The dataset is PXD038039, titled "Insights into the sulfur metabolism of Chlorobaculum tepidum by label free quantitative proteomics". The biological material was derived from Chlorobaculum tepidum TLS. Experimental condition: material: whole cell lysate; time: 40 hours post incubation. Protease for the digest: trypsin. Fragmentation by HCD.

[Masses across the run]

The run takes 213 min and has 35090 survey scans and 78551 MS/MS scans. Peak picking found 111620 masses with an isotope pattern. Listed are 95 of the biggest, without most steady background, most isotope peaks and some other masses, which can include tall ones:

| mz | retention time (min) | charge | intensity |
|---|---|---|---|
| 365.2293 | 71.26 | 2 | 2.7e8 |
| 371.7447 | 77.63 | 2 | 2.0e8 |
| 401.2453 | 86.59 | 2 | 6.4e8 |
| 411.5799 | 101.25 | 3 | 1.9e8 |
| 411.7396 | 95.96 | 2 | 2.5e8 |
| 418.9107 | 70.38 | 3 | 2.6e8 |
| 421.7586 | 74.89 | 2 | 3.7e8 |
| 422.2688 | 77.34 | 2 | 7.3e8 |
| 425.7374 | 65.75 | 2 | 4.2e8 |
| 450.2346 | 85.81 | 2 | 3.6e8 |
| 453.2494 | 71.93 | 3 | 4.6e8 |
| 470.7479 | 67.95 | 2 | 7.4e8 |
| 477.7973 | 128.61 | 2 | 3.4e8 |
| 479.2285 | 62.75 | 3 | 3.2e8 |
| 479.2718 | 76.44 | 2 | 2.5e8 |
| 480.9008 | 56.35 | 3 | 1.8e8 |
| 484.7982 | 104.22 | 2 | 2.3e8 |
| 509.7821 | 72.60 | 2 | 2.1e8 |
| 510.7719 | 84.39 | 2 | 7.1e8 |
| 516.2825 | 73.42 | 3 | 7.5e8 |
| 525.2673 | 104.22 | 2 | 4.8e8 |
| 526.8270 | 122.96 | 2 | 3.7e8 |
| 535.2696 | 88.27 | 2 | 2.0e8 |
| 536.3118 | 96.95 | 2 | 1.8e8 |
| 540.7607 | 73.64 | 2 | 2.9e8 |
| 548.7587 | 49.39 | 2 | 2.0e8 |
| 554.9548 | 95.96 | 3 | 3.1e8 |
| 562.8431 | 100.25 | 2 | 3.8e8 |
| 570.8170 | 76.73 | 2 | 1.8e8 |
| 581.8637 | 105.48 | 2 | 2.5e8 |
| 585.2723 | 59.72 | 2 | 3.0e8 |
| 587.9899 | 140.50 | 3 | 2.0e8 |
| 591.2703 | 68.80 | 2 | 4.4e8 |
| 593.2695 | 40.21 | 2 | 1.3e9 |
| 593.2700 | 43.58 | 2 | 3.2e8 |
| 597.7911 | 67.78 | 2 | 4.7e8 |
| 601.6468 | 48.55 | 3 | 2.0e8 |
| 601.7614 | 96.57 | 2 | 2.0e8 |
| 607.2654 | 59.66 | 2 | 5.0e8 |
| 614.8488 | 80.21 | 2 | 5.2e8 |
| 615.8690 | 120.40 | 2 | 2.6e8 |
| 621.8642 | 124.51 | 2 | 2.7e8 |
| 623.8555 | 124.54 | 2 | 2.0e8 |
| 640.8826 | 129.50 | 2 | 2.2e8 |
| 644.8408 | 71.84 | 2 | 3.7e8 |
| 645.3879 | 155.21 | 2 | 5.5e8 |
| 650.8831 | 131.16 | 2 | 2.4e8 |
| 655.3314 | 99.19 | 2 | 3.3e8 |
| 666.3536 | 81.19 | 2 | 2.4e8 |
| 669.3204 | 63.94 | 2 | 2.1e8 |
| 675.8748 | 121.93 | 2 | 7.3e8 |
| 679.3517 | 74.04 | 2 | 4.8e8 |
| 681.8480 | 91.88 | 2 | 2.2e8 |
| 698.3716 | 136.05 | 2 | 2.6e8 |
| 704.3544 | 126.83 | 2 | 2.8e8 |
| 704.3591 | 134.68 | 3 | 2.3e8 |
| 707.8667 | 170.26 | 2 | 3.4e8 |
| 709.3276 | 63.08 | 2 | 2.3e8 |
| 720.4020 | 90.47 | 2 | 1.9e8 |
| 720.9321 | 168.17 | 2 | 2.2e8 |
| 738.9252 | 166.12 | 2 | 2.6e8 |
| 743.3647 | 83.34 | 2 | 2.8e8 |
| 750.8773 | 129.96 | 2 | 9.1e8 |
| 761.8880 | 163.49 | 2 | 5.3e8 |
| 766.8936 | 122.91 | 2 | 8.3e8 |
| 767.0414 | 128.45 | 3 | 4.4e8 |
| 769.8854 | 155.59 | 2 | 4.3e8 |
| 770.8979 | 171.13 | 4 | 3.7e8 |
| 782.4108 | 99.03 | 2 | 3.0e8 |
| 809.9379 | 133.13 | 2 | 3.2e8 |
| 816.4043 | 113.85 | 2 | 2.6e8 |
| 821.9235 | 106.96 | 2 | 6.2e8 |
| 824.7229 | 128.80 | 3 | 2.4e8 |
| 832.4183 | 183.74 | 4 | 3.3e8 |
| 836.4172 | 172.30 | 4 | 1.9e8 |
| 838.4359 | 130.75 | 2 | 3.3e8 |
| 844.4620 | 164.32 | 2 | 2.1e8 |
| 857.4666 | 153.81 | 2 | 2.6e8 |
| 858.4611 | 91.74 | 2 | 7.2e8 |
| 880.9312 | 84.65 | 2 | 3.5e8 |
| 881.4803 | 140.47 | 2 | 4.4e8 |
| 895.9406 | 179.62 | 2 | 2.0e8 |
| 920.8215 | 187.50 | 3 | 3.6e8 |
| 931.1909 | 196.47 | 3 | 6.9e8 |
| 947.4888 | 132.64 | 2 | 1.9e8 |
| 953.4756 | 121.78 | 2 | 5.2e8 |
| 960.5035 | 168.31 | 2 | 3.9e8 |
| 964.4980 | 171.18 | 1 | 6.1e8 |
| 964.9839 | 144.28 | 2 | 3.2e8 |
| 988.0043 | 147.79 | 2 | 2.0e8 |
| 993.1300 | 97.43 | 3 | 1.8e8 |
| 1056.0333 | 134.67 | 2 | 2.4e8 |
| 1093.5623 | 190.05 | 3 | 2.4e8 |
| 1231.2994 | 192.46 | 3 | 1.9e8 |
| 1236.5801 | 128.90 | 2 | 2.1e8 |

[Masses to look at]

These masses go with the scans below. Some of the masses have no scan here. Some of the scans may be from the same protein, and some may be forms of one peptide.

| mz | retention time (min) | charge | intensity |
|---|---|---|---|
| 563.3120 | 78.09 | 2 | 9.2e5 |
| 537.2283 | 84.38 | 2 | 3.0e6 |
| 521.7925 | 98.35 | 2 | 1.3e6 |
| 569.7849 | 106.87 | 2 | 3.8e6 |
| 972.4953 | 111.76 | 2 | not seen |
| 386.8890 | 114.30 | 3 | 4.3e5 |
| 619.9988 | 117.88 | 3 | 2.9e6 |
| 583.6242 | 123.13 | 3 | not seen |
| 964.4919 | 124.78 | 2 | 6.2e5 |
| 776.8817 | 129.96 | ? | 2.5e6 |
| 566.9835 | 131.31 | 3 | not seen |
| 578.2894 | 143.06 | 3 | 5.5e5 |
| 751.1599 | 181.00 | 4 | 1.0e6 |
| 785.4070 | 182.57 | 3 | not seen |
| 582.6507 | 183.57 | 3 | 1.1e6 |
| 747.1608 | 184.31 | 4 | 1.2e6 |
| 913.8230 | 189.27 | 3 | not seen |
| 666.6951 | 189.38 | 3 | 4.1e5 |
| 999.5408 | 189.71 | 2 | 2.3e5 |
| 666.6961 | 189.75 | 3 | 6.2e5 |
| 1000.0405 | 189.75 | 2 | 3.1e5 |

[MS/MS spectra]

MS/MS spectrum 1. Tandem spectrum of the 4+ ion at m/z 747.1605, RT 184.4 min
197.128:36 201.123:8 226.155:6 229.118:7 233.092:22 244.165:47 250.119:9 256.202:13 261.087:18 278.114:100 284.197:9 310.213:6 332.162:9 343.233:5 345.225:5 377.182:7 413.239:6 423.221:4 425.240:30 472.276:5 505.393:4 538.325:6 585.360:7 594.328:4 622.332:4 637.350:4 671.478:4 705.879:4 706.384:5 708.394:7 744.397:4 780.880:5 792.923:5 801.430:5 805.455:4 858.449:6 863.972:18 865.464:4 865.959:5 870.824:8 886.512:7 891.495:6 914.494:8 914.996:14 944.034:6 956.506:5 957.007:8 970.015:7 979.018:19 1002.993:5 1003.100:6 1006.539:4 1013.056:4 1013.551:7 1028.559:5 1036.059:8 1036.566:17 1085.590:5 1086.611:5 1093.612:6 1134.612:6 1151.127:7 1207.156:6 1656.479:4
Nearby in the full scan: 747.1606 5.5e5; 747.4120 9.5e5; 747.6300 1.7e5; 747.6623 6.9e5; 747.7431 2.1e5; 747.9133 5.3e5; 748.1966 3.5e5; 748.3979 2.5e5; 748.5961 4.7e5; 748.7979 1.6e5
Fragment ions:
m/z 244.165: y2
m/z 343.233: y3
m/z 472.276: y4
m/z 585.360: y5
m/z 886.512: y8
m/z 1086.611: y10
m/z 944.034: y17(2+)
m/z 1036.566: y19(2+)
m/z 1207.156: y22(2+)
m/z 278.114: b2
m/z 377.182: b3
m/z 801.430: b7
m/z 914.494: b8
m/z 226.155: y2-H2O
m/z 891.495: y16-H2O(2+)
m/z 261.087: b2-NH3
m/z 250.119: a2
m/z 197.128: int. VP
m/z 201.123: int. LS
m/z 229.118: int. LD
m/z 310.213: int. PVL
m/z 425.240: int. PVLD
m/z 538.325: int. PVLDI
Sequence: YNVPVLDIGQSVIHNHLSLGMLIEVPK (good)
Source protein: Phosphoserine phosphatase (serB, Q8KFZ7)

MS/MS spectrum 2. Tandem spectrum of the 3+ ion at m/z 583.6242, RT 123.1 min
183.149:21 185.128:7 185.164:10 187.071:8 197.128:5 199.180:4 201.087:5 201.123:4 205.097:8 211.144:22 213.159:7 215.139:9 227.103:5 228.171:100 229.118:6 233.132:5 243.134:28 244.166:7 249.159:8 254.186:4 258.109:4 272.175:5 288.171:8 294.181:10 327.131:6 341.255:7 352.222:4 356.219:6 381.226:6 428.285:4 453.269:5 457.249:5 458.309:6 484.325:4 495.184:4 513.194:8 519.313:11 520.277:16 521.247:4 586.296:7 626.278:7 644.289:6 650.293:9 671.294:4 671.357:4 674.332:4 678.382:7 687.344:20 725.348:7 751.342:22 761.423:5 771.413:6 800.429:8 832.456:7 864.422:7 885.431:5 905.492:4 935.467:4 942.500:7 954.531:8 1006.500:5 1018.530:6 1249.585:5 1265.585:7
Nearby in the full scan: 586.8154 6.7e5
Fragment ions:
m/z 521.247: y4
m/z 650.293: y5
m/z 751.342: y6
m/z 864.422: y7
m/z 935.467: y8
m/z 1006.500: y9
m/z 201.087: b2
m/z 258.109: b3
m/z 644.289: b7
m/z 885.431: b10
m/z 457.249: y4-CH4SO
m/z 586.296: y5-CH4SO
m/z 687.344: y6-CH4SO
m/z 800.429: y7-CH4SO
m/z 942.500: y9-CH4SO
m/z 327.131: b4-H2O
m/z 513.194: b6-H2O
m/z 626.278: b7-H2O
m/z 725.348: b8-H2O
Sequence: EAGSGELVAAITEQAM[Oxidation]R (good)
Source protein: Phosphoserine phosphatase (serB, Q8KFZ7)

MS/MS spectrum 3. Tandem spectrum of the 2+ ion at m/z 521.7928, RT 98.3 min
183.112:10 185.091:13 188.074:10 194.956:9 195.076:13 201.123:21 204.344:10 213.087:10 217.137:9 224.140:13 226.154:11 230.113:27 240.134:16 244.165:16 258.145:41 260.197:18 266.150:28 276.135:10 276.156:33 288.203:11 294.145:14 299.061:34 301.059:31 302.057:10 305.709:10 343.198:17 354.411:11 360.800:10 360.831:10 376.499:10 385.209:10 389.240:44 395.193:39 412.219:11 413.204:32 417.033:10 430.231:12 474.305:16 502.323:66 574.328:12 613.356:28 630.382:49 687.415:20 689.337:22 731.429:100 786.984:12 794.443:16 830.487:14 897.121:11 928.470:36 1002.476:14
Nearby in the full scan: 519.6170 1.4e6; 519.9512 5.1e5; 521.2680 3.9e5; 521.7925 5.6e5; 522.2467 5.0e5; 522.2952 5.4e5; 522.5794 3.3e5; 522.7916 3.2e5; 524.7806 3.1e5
Fragment ions:
m/z 276.156: y2
m/z 389.240: y3
m/z 731.429: y6
m/z 258.145: y2-H2O
m/z 294.145: b3-H2O
m/z 343.198: int. DKV
Sequence: [Gln->pyro-Glu]-QSIDKVLEK (good)
Source protein: Uncharacterized protein (CT1346, Q8KCR7)

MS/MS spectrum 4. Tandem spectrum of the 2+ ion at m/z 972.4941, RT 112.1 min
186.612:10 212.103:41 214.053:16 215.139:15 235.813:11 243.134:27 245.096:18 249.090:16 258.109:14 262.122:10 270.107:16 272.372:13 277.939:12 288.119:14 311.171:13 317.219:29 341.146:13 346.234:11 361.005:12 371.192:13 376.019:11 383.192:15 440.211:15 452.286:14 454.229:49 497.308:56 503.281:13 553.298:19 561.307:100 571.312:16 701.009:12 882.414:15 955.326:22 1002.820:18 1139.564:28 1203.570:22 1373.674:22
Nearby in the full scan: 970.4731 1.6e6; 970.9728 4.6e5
Fragment ions:
m/z 317.219: y3
m/z 561.307: y5
m/z 1203.570: y12
m/z 1373.674: y14
m/z 243.134: b2
m/z 371.192: b3
m/z 571.312: b5
m/z 497.308: y5-CH4SO
m/z 1139.564: y12-CH4SO
m/z 454.229: b4-H2O
m/z 553.298: b5-H2O
m/z 215.139: a2
m/z 245.096: int. PM[Oxidation]
m/z 258.109: int. EQ
m/z 440.211: int. NDLP
Sequence: LEQTVAVGDGANDLPM[Oxidation]LGK (good)
Source protein: Phosphoserine phosphatase (serB, Q8KFZ7)

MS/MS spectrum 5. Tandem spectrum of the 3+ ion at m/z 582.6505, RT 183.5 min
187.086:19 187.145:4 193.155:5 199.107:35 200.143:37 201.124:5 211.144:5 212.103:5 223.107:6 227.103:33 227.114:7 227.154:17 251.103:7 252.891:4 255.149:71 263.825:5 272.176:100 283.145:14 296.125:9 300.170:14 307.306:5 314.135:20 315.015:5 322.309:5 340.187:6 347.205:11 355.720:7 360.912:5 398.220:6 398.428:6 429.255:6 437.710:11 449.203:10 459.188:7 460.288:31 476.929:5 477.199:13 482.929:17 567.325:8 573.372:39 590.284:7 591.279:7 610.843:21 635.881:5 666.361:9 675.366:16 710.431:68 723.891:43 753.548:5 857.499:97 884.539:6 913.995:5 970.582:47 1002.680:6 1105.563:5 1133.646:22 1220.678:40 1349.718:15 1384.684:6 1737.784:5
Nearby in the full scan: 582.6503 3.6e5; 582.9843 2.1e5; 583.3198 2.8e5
Fragment ions:
m/z 347.205: y3
m/z 460.288: y4
m/z 573.372: y5
m/z 710.431: y6
m/z 355.720: y6(2+)
m/z 857.499: y7
m/z 429.255: y7(2+)
m/z 970.582: y8
m/z 1133.646: y9
m/z 567.325: y9(2+)
m/z 1220.678: y10
m/z 610.843: y10(2+)
m/z 1349.718: y11
m/z 675.366: y11(2+)
m/z 723.891: y12(2+)
m/z 482.929: y12(3+)
m/z 300.170: b2
m/z 666.361: y11-H2O(2+)
m/z 272.176: a2
m/z 199.107: int. PE-CO
m/z 211.144: int. LP
m/z 223.107: int. SY-CO
m/z 227.103: int. PE
m/z 251.103: int. SY
m/z 296.125: int. PES-H2O
m/z 314.135: int. PES
m/z 340.187: int. LPE
m/z 398.220: int. IFH
m/z 477.199: int. PESY
m/z 590.284: int. PESYI
Sequence: WLPESYIFHLLTAR (firm)
Source protein: Uncharacterized protein (CT1346, Q8KCR7)

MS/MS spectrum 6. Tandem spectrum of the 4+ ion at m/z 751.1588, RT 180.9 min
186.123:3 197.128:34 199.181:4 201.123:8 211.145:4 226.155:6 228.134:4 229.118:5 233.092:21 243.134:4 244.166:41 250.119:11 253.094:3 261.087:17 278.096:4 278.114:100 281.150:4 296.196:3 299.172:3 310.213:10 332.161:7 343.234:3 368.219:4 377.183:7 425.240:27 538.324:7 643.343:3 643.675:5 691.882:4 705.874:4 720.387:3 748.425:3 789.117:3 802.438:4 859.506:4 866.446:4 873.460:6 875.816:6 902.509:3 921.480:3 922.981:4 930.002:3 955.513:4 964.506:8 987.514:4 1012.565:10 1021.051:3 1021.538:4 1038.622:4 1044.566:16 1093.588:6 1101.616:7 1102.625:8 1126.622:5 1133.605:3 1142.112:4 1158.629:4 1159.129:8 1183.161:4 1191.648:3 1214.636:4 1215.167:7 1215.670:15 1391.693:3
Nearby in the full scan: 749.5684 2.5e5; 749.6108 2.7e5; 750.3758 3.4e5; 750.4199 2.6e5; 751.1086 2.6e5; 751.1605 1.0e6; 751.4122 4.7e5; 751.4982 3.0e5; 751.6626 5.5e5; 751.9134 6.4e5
Relative to scan 1, the neutral mass is about 15.99 Da heavier. Shared peaks include that scan's b2, b3, y2 and y3. Shifted by that mass, divided by the ion's charge: that scan's y8 to 902.509, y10 to 1102.625, y19(2+) to 1044.566, y22(2+) to 1215.167.
Fragment ions:
m/z 244.166: y2
m/z 343.234: y3
m/z 902.509: y8
m/z 1102.625: y10
m/z 802.438: y14(2+)
m/z 1044.566: y19(2+)
m/z 1158.629: y21(2+)
m/z 1215.167: y22(2+)
m/z 875.816: y24(3+)
m/z 278.114: b2
m/z 377.183: b3
m/z 226.155: y2-H2O
m/z 1038.622: y10-CH4SO
m/z 1012.565: y19-CH4SO(2+)
m/z 1126.622: y21-CH4SO(2+)
m/z 1183.161: y22-CH4SO(2+)
m/z 261.087: b2-NH3
m/z 250.119: a2
m/z 197.128: int. VP
m/z 201.123: int. LS
m/z 229.118: int. LD
m/z 243.134: int. IE
m/z 296.196: int. VPV
m/z 299.172: int. IGQ
m/z 310.213: int. PVL
m/z 425.240: int. PVLD
m/z 538.324: int. PVLDI
m/z 1159.129: y21(2+) M+1
m/z 1215.670: y22(2+) M+1
Sequence: YNVPVLDIGQSVIHNHLSLGM[Oxidation]LIEVPK (good)
Source protein: Phosphoserine phosphatase (serB, Q8KFZ7)

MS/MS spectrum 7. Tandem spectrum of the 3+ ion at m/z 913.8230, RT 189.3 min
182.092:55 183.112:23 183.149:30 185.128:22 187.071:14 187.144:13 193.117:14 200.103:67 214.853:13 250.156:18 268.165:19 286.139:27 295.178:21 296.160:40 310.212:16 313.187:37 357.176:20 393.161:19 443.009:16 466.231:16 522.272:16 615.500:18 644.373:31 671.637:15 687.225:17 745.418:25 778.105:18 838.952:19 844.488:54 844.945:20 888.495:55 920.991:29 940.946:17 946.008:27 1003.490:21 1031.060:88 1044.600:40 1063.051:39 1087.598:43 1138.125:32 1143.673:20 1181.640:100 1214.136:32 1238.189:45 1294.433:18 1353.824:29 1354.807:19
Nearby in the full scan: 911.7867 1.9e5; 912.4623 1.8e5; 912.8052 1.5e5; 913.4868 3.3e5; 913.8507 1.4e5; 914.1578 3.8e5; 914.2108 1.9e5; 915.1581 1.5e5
Fragment ions:
m/z 644.373: y6
m/z 1063.051: y19(2+)
m/z 200.103: b2
m/z 313.187: b3
m/z 1031.060: y19-CH4SO(2+)
m/z 182.092: b2-H2O
m/z 295.178: b3-H2O
m/z 296.160: b3-NH3
m/z 286.139: int. GLD
m/z 357.176: int. GLDA
Sequence: QAISTLGLDAILYLM[Oxidation]GFRDRDALAV via the M+1 peak (tentative)
Source protein: Phosphoserine phosphatase (serB, Q8KFZ7), if the peptide is right

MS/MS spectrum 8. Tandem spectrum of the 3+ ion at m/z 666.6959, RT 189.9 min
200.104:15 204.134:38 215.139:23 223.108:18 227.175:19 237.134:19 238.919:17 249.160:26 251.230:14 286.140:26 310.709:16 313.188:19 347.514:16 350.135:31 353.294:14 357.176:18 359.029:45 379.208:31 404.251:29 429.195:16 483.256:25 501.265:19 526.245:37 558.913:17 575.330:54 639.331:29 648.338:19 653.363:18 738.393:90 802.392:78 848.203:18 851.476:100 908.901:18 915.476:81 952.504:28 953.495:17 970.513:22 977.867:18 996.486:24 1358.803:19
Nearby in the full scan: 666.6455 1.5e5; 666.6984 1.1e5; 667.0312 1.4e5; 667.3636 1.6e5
Fragment ions:
m/z 379.208: y3
m/z 526.245: y4
m/z 639.331: y5
m/z 802.392: y6
m/z 915.476: y7
m/z 200.104: b2
m/z 313.188: b3
m/z 501.265: b5
m/z 970.513: b10
m/z 575.330: y5-CH4SO
m/z 738.393: y6-CH4SO
m/z 851.476: y7-CH4SO
m/z 483.256: b5-H2O
m/z 653.363: b7-H2O
m/z 952.504: b10-H2O
m/z 953.495: b10-NH3
m/z 286.140: int. GLD
m/z 357.176: int. GLDA
Sequence: QAISTLGLDAILYLM[Oxidation]GFR (firm)
Source protein: Phosphoserine phosphatase (serB, Q8KFZ7)

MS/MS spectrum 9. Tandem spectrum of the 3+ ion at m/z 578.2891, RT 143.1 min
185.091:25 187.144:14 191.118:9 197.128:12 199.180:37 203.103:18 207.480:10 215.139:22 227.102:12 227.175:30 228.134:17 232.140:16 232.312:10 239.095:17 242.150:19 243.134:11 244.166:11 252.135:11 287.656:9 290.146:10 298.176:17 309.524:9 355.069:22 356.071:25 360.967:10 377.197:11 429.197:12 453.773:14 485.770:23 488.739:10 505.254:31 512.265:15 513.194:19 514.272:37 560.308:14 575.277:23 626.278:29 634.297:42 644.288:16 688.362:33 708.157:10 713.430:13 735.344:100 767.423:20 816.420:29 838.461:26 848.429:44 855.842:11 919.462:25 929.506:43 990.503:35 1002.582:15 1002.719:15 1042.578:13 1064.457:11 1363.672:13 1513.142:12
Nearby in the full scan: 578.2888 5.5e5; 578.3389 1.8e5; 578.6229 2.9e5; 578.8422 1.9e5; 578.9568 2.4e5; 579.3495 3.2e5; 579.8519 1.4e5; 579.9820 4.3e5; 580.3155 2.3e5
Compared with scan 2, the neutral mass is about 16.01 Da lighter. The peaks in common include that scan's b7. Moved by the same mass: scan 2's y4 to 505.254, y5 to 634.297, y6 to 735.344, y7 to 848.429, y8 to 919.462.
Fragment ions:
m/z 377.197: y3
m/z 505.254: y4
m/z 634.297: y5
m/z 735.344: y6
m/z 848.429: y7
m/z 919.462: y8
m/z 990.503: y9
m/z 644.288: b7
m/z 513.194: b6-H2O
m/z 626.278: b7-H2O
m/z 242.150: int. VAA
Sequence: EAGSGELVAAITEQAMR (firm)
Source protein: Phosphoserine phosphatase (serB, Q8KFZ7)

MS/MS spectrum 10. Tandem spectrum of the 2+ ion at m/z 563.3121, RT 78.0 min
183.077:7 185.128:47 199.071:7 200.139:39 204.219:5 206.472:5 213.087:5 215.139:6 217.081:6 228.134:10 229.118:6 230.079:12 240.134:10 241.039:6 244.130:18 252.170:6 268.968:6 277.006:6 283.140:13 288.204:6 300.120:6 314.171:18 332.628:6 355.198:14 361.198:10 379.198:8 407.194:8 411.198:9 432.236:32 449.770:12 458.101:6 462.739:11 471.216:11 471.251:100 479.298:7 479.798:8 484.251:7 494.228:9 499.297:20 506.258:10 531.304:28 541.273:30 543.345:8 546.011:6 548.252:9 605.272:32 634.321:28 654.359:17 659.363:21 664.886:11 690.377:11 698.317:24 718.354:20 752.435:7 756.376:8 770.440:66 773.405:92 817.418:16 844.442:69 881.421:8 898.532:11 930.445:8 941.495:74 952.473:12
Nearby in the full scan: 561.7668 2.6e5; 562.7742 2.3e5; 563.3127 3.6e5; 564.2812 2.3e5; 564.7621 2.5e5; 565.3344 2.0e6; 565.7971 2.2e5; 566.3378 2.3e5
Fragment ions:
m/z 361.198: y2
m/z 432.236: y3
m/z 531.304: y4
m/z 659.363: y5
m/z 773.405: y6
m/z 844.442: y7
m/z 941.495: y8
m/z 471.251: y8(2+)
m/z 185.128: b2
m/z 756.376: y6-NH3
m/z 462.739: y8-NH3(2+)
m/z 200.139: int. QV-CO
m/z 228.134: int. QV
m/z 240.134: int. APA
m/z 283.140: int. PAN
m/z 411.198: int. PANQ
Sequence: IAPANQVAWR (firm)
Source protein: Uncharacterized protein (CT1346, Q8KCR7)

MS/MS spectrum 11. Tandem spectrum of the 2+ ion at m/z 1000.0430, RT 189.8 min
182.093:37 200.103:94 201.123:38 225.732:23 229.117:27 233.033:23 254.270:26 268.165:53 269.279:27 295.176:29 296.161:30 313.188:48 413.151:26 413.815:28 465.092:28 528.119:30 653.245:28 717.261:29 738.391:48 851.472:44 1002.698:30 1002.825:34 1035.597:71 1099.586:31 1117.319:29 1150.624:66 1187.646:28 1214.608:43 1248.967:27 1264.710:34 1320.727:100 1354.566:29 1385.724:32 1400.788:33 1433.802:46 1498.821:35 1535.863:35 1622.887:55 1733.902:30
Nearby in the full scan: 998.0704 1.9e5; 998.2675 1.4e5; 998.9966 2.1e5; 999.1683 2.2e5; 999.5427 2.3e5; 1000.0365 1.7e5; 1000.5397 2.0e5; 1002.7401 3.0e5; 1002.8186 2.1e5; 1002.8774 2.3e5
Fragment ions:
m/z 1099.586: y9
m/z 1214.608: y10
m/z 200.103: b2
m/z 313.188: b3
m/z 738.391: y6-CH4SO
m/z 851.472: y7-CH4SO
m/z 1035.597: y9-CH4SO
m/z 1150.624: y10-CH4SO
m/z 1320.727: y12-CH4SO
m/z 182.093: b2-H2O
m/z 295.176: b3-H2O
m/z 296.161: b3-NH3
Sequence: QAISTLGLDAILYLM[Oxidation]GFR via the M+1 peak (tentative)
Source protein: Phosphoserine phosphatase (serB, Q8KFZ7), if the peptide is right

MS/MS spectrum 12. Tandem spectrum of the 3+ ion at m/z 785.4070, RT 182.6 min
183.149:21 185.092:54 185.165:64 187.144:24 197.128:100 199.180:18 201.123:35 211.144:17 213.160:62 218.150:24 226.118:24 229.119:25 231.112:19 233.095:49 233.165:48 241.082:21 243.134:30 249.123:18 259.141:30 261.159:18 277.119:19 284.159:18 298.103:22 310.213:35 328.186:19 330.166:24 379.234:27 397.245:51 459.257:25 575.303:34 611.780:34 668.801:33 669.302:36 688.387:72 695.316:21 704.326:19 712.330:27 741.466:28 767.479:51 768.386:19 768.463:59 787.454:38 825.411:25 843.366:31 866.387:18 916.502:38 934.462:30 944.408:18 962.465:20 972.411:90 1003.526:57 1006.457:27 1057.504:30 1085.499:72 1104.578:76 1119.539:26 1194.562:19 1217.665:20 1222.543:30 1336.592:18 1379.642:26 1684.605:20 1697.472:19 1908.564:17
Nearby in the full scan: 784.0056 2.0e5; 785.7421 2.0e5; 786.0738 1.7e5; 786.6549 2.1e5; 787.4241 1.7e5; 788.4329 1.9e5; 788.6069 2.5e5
Fragment ions:
m/z 218.150: y2
m/z 575.303: y5
m/z 688.387: y6
m/z 787.454: y7
m/z 916.502: y8
m/z 1003.526: y9
m/z 1104.578: y10
m/z 1217.665: y11
m/z 213.160: b2
m/z 201.123: y2-NH3
m/z 1006.457: b9-H2O
m/z 1119.539: b10-H2O
m/z 185.165: a2
m/z 328.186: int. VID
Sequence: LVVFDM[Oxidation]DSTLITSEVIDELAK (good)
Source protein: Phosphoserine phosphatase (serB, Q8KFZ7)

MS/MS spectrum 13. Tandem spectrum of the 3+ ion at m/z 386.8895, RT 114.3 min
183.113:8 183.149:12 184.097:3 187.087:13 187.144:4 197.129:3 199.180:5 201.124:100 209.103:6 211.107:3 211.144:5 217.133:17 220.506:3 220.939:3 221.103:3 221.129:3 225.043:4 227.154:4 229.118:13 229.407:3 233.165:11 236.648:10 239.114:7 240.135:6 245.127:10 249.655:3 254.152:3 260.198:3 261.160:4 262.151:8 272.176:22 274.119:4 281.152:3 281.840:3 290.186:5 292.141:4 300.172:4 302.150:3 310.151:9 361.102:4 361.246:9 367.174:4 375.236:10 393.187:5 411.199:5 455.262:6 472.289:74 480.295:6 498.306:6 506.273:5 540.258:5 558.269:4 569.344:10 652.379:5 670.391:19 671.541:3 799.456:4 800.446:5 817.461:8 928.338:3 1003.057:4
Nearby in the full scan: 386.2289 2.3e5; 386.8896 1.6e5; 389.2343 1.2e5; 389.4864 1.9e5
Fragment ions:
m/z 260.198: y2
m/z 361.246: y3
m/z 498.306: y4
m/z 249.655: y4(2+)
m/z 569.344: y5
m/z 670.391: y6
m/z 817.461: y7
m/z 229.118: b2
m/z 480.295: y4-H2O
m/z 652.379: y6-H2O
m/z 799.456: y7-H2O
m/z 211.107: b2-H2O
m/z 201.124: a2
m/z 292.141: int. TAH-H2O
m/z 310.151: int. TAH
m/z 411.199: int. TAHT
Sequence: DLLFTAHTLK (firm)
Source protein: Phosphoserine phosphatase (serB, Q8KFZ7)

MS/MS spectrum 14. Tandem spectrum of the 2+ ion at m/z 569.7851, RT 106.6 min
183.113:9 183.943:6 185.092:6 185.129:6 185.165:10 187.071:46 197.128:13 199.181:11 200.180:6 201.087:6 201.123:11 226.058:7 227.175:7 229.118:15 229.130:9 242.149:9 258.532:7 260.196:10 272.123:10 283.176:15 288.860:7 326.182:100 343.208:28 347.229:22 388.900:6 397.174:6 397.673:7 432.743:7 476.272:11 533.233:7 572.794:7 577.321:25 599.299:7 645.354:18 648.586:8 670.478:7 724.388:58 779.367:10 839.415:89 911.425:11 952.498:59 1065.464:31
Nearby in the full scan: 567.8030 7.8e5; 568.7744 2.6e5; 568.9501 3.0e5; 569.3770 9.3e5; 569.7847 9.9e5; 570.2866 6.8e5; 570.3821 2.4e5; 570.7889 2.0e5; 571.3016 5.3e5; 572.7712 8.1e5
Fragment ions:
m/z 260.196: y2
m/z 347.229: y3
m/z 476.272: y4
m/z 577.321: y5
m/z 724.388: y6
m/z 839.415: y7
m/z 952.498: y8
m/z 187.071: b2
m/z 397.174: b4-H2O
m/z 183.113: int. SL-H2O
m/z 201.123: int. SL
m/z 229.118: int. LD
Sequence: GELDFTESLK (firm)
Source protein: Phosphoserine phosphatase (serB, Q8KFZ7)

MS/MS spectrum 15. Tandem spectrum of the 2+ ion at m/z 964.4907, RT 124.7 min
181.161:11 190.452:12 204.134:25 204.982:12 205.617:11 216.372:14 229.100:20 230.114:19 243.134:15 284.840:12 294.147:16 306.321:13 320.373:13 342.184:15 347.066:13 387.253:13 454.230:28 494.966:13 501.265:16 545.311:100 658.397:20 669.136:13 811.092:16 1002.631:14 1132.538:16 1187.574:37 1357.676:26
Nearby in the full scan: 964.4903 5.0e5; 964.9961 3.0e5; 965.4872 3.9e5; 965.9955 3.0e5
Against scan 4, this peptide measures about 16.01 Da lighter. Shared peaks include scan 4's b2. Shifted by that mass: that scan's y5 to 545.311, y12 to 1187.574, y14 to 1357.676.
Fragment ions:
m/z 204.134: y2
m/z 545.311: y5
m/z 658.397: y6
m/z 1187.574: y12
m/z 1357.676: y14
m/z 243.134: b2
m/z 454.230: b4-H2O
m/z 229.100: int. PM
m/z 230.114: int. QT
m/z 342.184: int. LPM
Sequence: LEQTVAVGDGANDLPMLGK (good)
Source protein: Phosphoserine phosphatase (serB, Q8KFZ7)

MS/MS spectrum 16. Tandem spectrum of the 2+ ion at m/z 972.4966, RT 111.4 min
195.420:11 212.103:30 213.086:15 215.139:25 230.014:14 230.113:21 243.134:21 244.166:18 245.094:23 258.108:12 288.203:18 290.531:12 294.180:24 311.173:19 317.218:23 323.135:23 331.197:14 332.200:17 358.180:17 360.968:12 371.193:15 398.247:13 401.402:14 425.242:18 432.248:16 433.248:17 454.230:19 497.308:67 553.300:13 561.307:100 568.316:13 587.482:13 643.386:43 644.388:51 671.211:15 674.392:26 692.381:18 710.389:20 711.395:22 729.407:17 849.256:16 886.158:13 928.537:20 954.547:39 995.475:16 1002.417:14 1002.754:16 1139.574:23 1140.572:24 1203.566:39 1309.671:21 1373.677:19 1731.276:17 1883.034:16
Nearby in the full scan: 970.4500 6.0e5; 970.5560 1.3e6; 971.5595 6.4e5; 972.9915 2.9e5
Same precursor as scan 4. Recurring here: that scan's b2, b3, y3, y5, y12 and y14.
Fragment ions:
m/z 317.218: y3
m/z 561.307: y5
m/z 674.392: y6
m/z 1203.566: y12
m/z 1373.677: y14
m/z 243.134: b2
m/z 371.193: b3
m/z 497.308: y5-CH4SO
m/z 1139.574: y12-CH4SO
m/z 1309.671: y14-CH4SO
m/z 454.230: b4-H2O
m/z 553.300: b5-H2O
m/z 215.139: a2
m/z 358.180: int. LPM[Oxidation]
m/z 1140.572: y12-CH4SO M+1
Sequence: LEQTVAVGDGANDLPM[Oxidation]LGK (good)
Source protein: Phosphoserine phosphatase (serB, Q8KFZ7)

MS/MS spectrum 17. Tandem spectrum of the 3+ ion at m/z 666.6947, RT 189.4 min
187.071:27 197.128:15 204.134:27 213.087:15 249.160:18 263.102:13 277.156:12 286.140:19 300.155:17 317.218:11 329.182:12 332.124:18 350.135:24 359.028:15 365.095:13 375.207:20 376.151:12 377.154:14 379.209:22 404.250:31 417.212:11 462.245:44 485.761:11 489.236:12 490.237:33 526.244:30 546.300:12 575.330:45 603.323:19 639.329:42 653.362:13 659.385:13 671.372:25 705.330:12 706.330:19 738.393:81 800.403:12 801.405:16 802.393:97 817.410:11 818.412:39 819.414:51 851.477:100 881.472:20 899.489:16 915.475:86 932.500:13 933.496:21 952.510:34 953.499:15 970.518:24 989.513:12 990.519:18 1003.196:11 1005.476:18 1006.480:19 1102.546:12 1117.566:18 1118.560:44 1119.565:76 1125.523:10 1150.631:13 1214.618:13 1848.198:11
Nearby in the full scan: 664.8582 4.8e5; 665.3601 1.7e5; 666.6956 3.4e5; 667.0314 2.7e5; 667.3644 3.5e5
The same precursor as scan 8. The peaks in common include scan 8's b10, y3, y4, y5, y6 and y7.
Fragment ions:
m/z 379.209: y3
m/z 526.244: y4
m/z 639.329: y5
m/z 802.393: y6
m/z 915.475: y7
m/z 1214.618: y10
m/z 671.372: b7
m/z 899.489: b9
m/z 970.518: b10
m/z 462.245: y4-CH4SO
m/z 575.330: y5-CH4SO
m/z 738.393: y6-CH4SO
m/z 851.477: y7-CH4SO
m/z 1150.631: y10-CH4SO
m/z 653.362: b7-H2O
m/z 881.472: b9-H2O
m/z 952.510: b10-H2O
m/z 953.499: b10-NH3
m/z 286.140: int. GLD
m/z 300.155: int. LDA
Sequence: QAISTLGLDAILYLM[Oxidation]GFR (firm)
Source protein: Phosphoserine phosphatase (serB, Q8KFZ7)

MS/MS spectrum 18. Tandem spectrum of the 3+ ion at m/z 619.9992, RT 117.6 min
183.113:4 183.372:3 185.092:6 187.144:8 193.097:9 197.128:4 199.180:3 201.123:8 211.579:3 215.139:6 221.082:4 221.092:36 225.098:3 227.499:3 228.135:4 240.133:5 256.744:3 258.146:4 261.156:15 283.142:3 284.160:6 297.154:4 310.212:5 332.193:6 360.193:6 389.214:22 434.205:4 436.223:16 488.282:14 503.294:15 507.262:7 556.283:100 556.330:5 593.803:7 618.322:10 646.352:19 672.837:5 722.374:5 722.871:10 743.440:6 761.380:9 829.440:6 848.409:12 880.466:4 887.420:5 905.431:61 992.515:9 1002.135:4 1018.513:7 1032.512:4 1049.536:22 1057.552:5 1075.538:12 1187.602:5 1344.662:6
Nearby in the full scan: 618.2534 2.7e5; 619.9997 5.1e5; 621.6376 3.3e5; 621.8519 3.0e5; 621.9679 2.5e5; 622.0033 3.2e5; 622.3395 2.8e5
Fragment ions:
m/z 503.294: y4
m/z 618.322: y5
m/z 992.515: y8
m/z 1049.536: y9
m/z 593.803: y10(2+)
m/z 1344.662: y12
m/z 672.837: y12(2+)
m/z 722.374: y13(2+)
m/z 829.440: y15(2+)
m/z 201.123: b2
m/z 1032.512: y9-NH3
m/z 183.113: b2-H2O
m/z 284.160: b3-H2O
Sequence: VTTLVASHGFNIDTINR (firm)
Source protein: Phosphoserine phosphatase (serB, Q8KFZ7)

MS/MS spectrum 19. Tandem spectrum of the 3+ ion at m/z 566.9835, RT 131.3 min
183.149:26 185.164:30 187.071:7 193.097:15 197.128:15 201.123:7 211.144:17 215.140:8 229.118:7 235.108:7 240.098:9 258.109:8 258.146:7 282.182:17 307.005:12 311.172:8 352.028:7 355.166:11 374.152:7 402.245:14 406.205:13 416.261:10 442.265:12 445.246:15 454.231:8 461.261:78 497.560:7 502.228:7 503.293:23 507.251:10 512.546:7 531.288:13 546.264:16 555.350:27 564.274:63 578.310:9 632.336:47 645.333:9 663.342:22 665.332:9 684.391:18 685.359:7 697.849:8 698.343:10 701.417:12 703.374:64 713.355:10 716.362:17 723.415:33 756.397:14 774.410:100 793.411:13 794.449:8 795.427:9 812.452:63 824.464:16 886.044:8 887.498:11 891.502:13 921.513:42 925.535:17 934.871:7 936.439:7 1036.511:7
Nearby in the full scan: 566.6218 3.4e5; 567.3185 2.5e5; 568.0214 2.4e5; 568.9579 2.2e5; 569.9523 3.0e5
Fragment ions:
m/z 402.245: y3
m/z 531.288: y4
m/z 632.336: y5
m/z 703.374: y6
m/z 774.410: y7
m/z 887.498: y8
m/z 442.265: b4
m/z 555.350: b5
m/z 684.391: b6
m/z 812.452: b7
m/z 925.535: b8
m/z 685.359: y6-H2O
m/z 756.397: y7-H2O
m/z 311.172: b3-H2O
m/z 795.427: b7-NH3
Sequence: KAELLEQIAATENIR (firm)
Source protein: Phosphoserine phosphatase (serB, Q8KFZ7)

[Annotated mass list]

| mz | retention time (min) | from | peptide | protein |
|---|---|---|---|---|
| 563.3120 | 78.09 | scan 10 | IAPANQVAWR | Uncharacterized protein (Q8KCR7) |
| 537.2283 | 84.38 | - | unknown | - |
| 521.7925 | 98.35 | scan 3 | [Gln->pyro-Glu]-QSIDKVLEK | Uncharacterized protein (Q8KCR7) |
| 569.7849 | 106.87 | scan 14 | GELDFTESLK | serB |
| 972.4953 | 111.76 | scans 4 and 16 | LEQTVAVGDGANDLPM[Oxidation]LGK | serB |
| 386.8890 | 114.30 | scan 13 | DLLFTAHTLK | serB |
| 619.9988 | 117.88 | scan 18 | VTTLVASHGFNIDTINR | serB |
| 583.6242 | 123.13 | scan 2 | EAGSGELVAAITEQAM[Oxidation]R | serB |
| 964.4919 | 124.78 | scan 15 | LEQTVAVGDGANDLPMLGK | serB |
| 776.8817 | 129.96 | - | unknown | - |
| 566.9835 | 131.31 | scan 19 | KAELLEQIAATENIR | serB |
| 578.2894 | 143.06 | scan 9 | EAGSGELVAAITEQAMR | serB |
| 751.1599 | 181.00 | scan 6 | YNVPVLDIGQSVIHNHLSLGM[Oxidation]LIEVPK | serB |
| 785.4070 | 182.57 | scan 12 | LVVFDM[Oxidation]DSTLITSEVIDELAK | serB |
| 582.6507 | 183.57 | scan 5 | WLPESYIFHLLTAR | Uncharacterized protein (Q8KCR7) |
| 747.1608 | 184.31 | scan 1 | YNVPVLDIGQSVIHNHLSLGMLIEVPK | serB |
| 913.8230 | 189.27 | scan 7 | QAISTLGLDAILYLM[Oxidation]GFRDRDALAV via the M+1 peak (uncertain) | serB, if the peptide is right |
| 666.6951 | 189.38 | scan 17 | QAISTLGLDAILYLM[Oxidation]GFR | serB |
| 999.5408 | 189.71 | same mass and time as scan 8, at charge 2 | QAISTLGLDAILYLM[Oxidation]GFR | serB |
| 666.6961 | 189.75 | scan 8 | QAISTLGLDAILYLM[Oxidation]GFR | serB |
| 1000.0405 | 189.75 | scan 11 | QAISTLGLDAILYLM[Oxidation]GFR via the M+1 peak (uncertain) | serB, if the peptide is right |

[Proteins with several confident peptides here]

- Scans 1, 2, 4, 6, 8, 9, 12, 13, 14, 15, 16, 17, 18 and 19: 9 peptides of Phosphoserine phosphatase (serB, Q8KFZ7). These scans cover residues 28-54, 64-73, 115-131, 194-241, 331-364 and 383-400 of its 407 residues. Scans 7 and 11 may belong here too.
- Scans 3, 5 and 10: 3 peptides of Uncharacterized protein (CT1346, Q8KCR7). These scans cover residues 34-47, 68-77 and 182-190 of its 191 residues.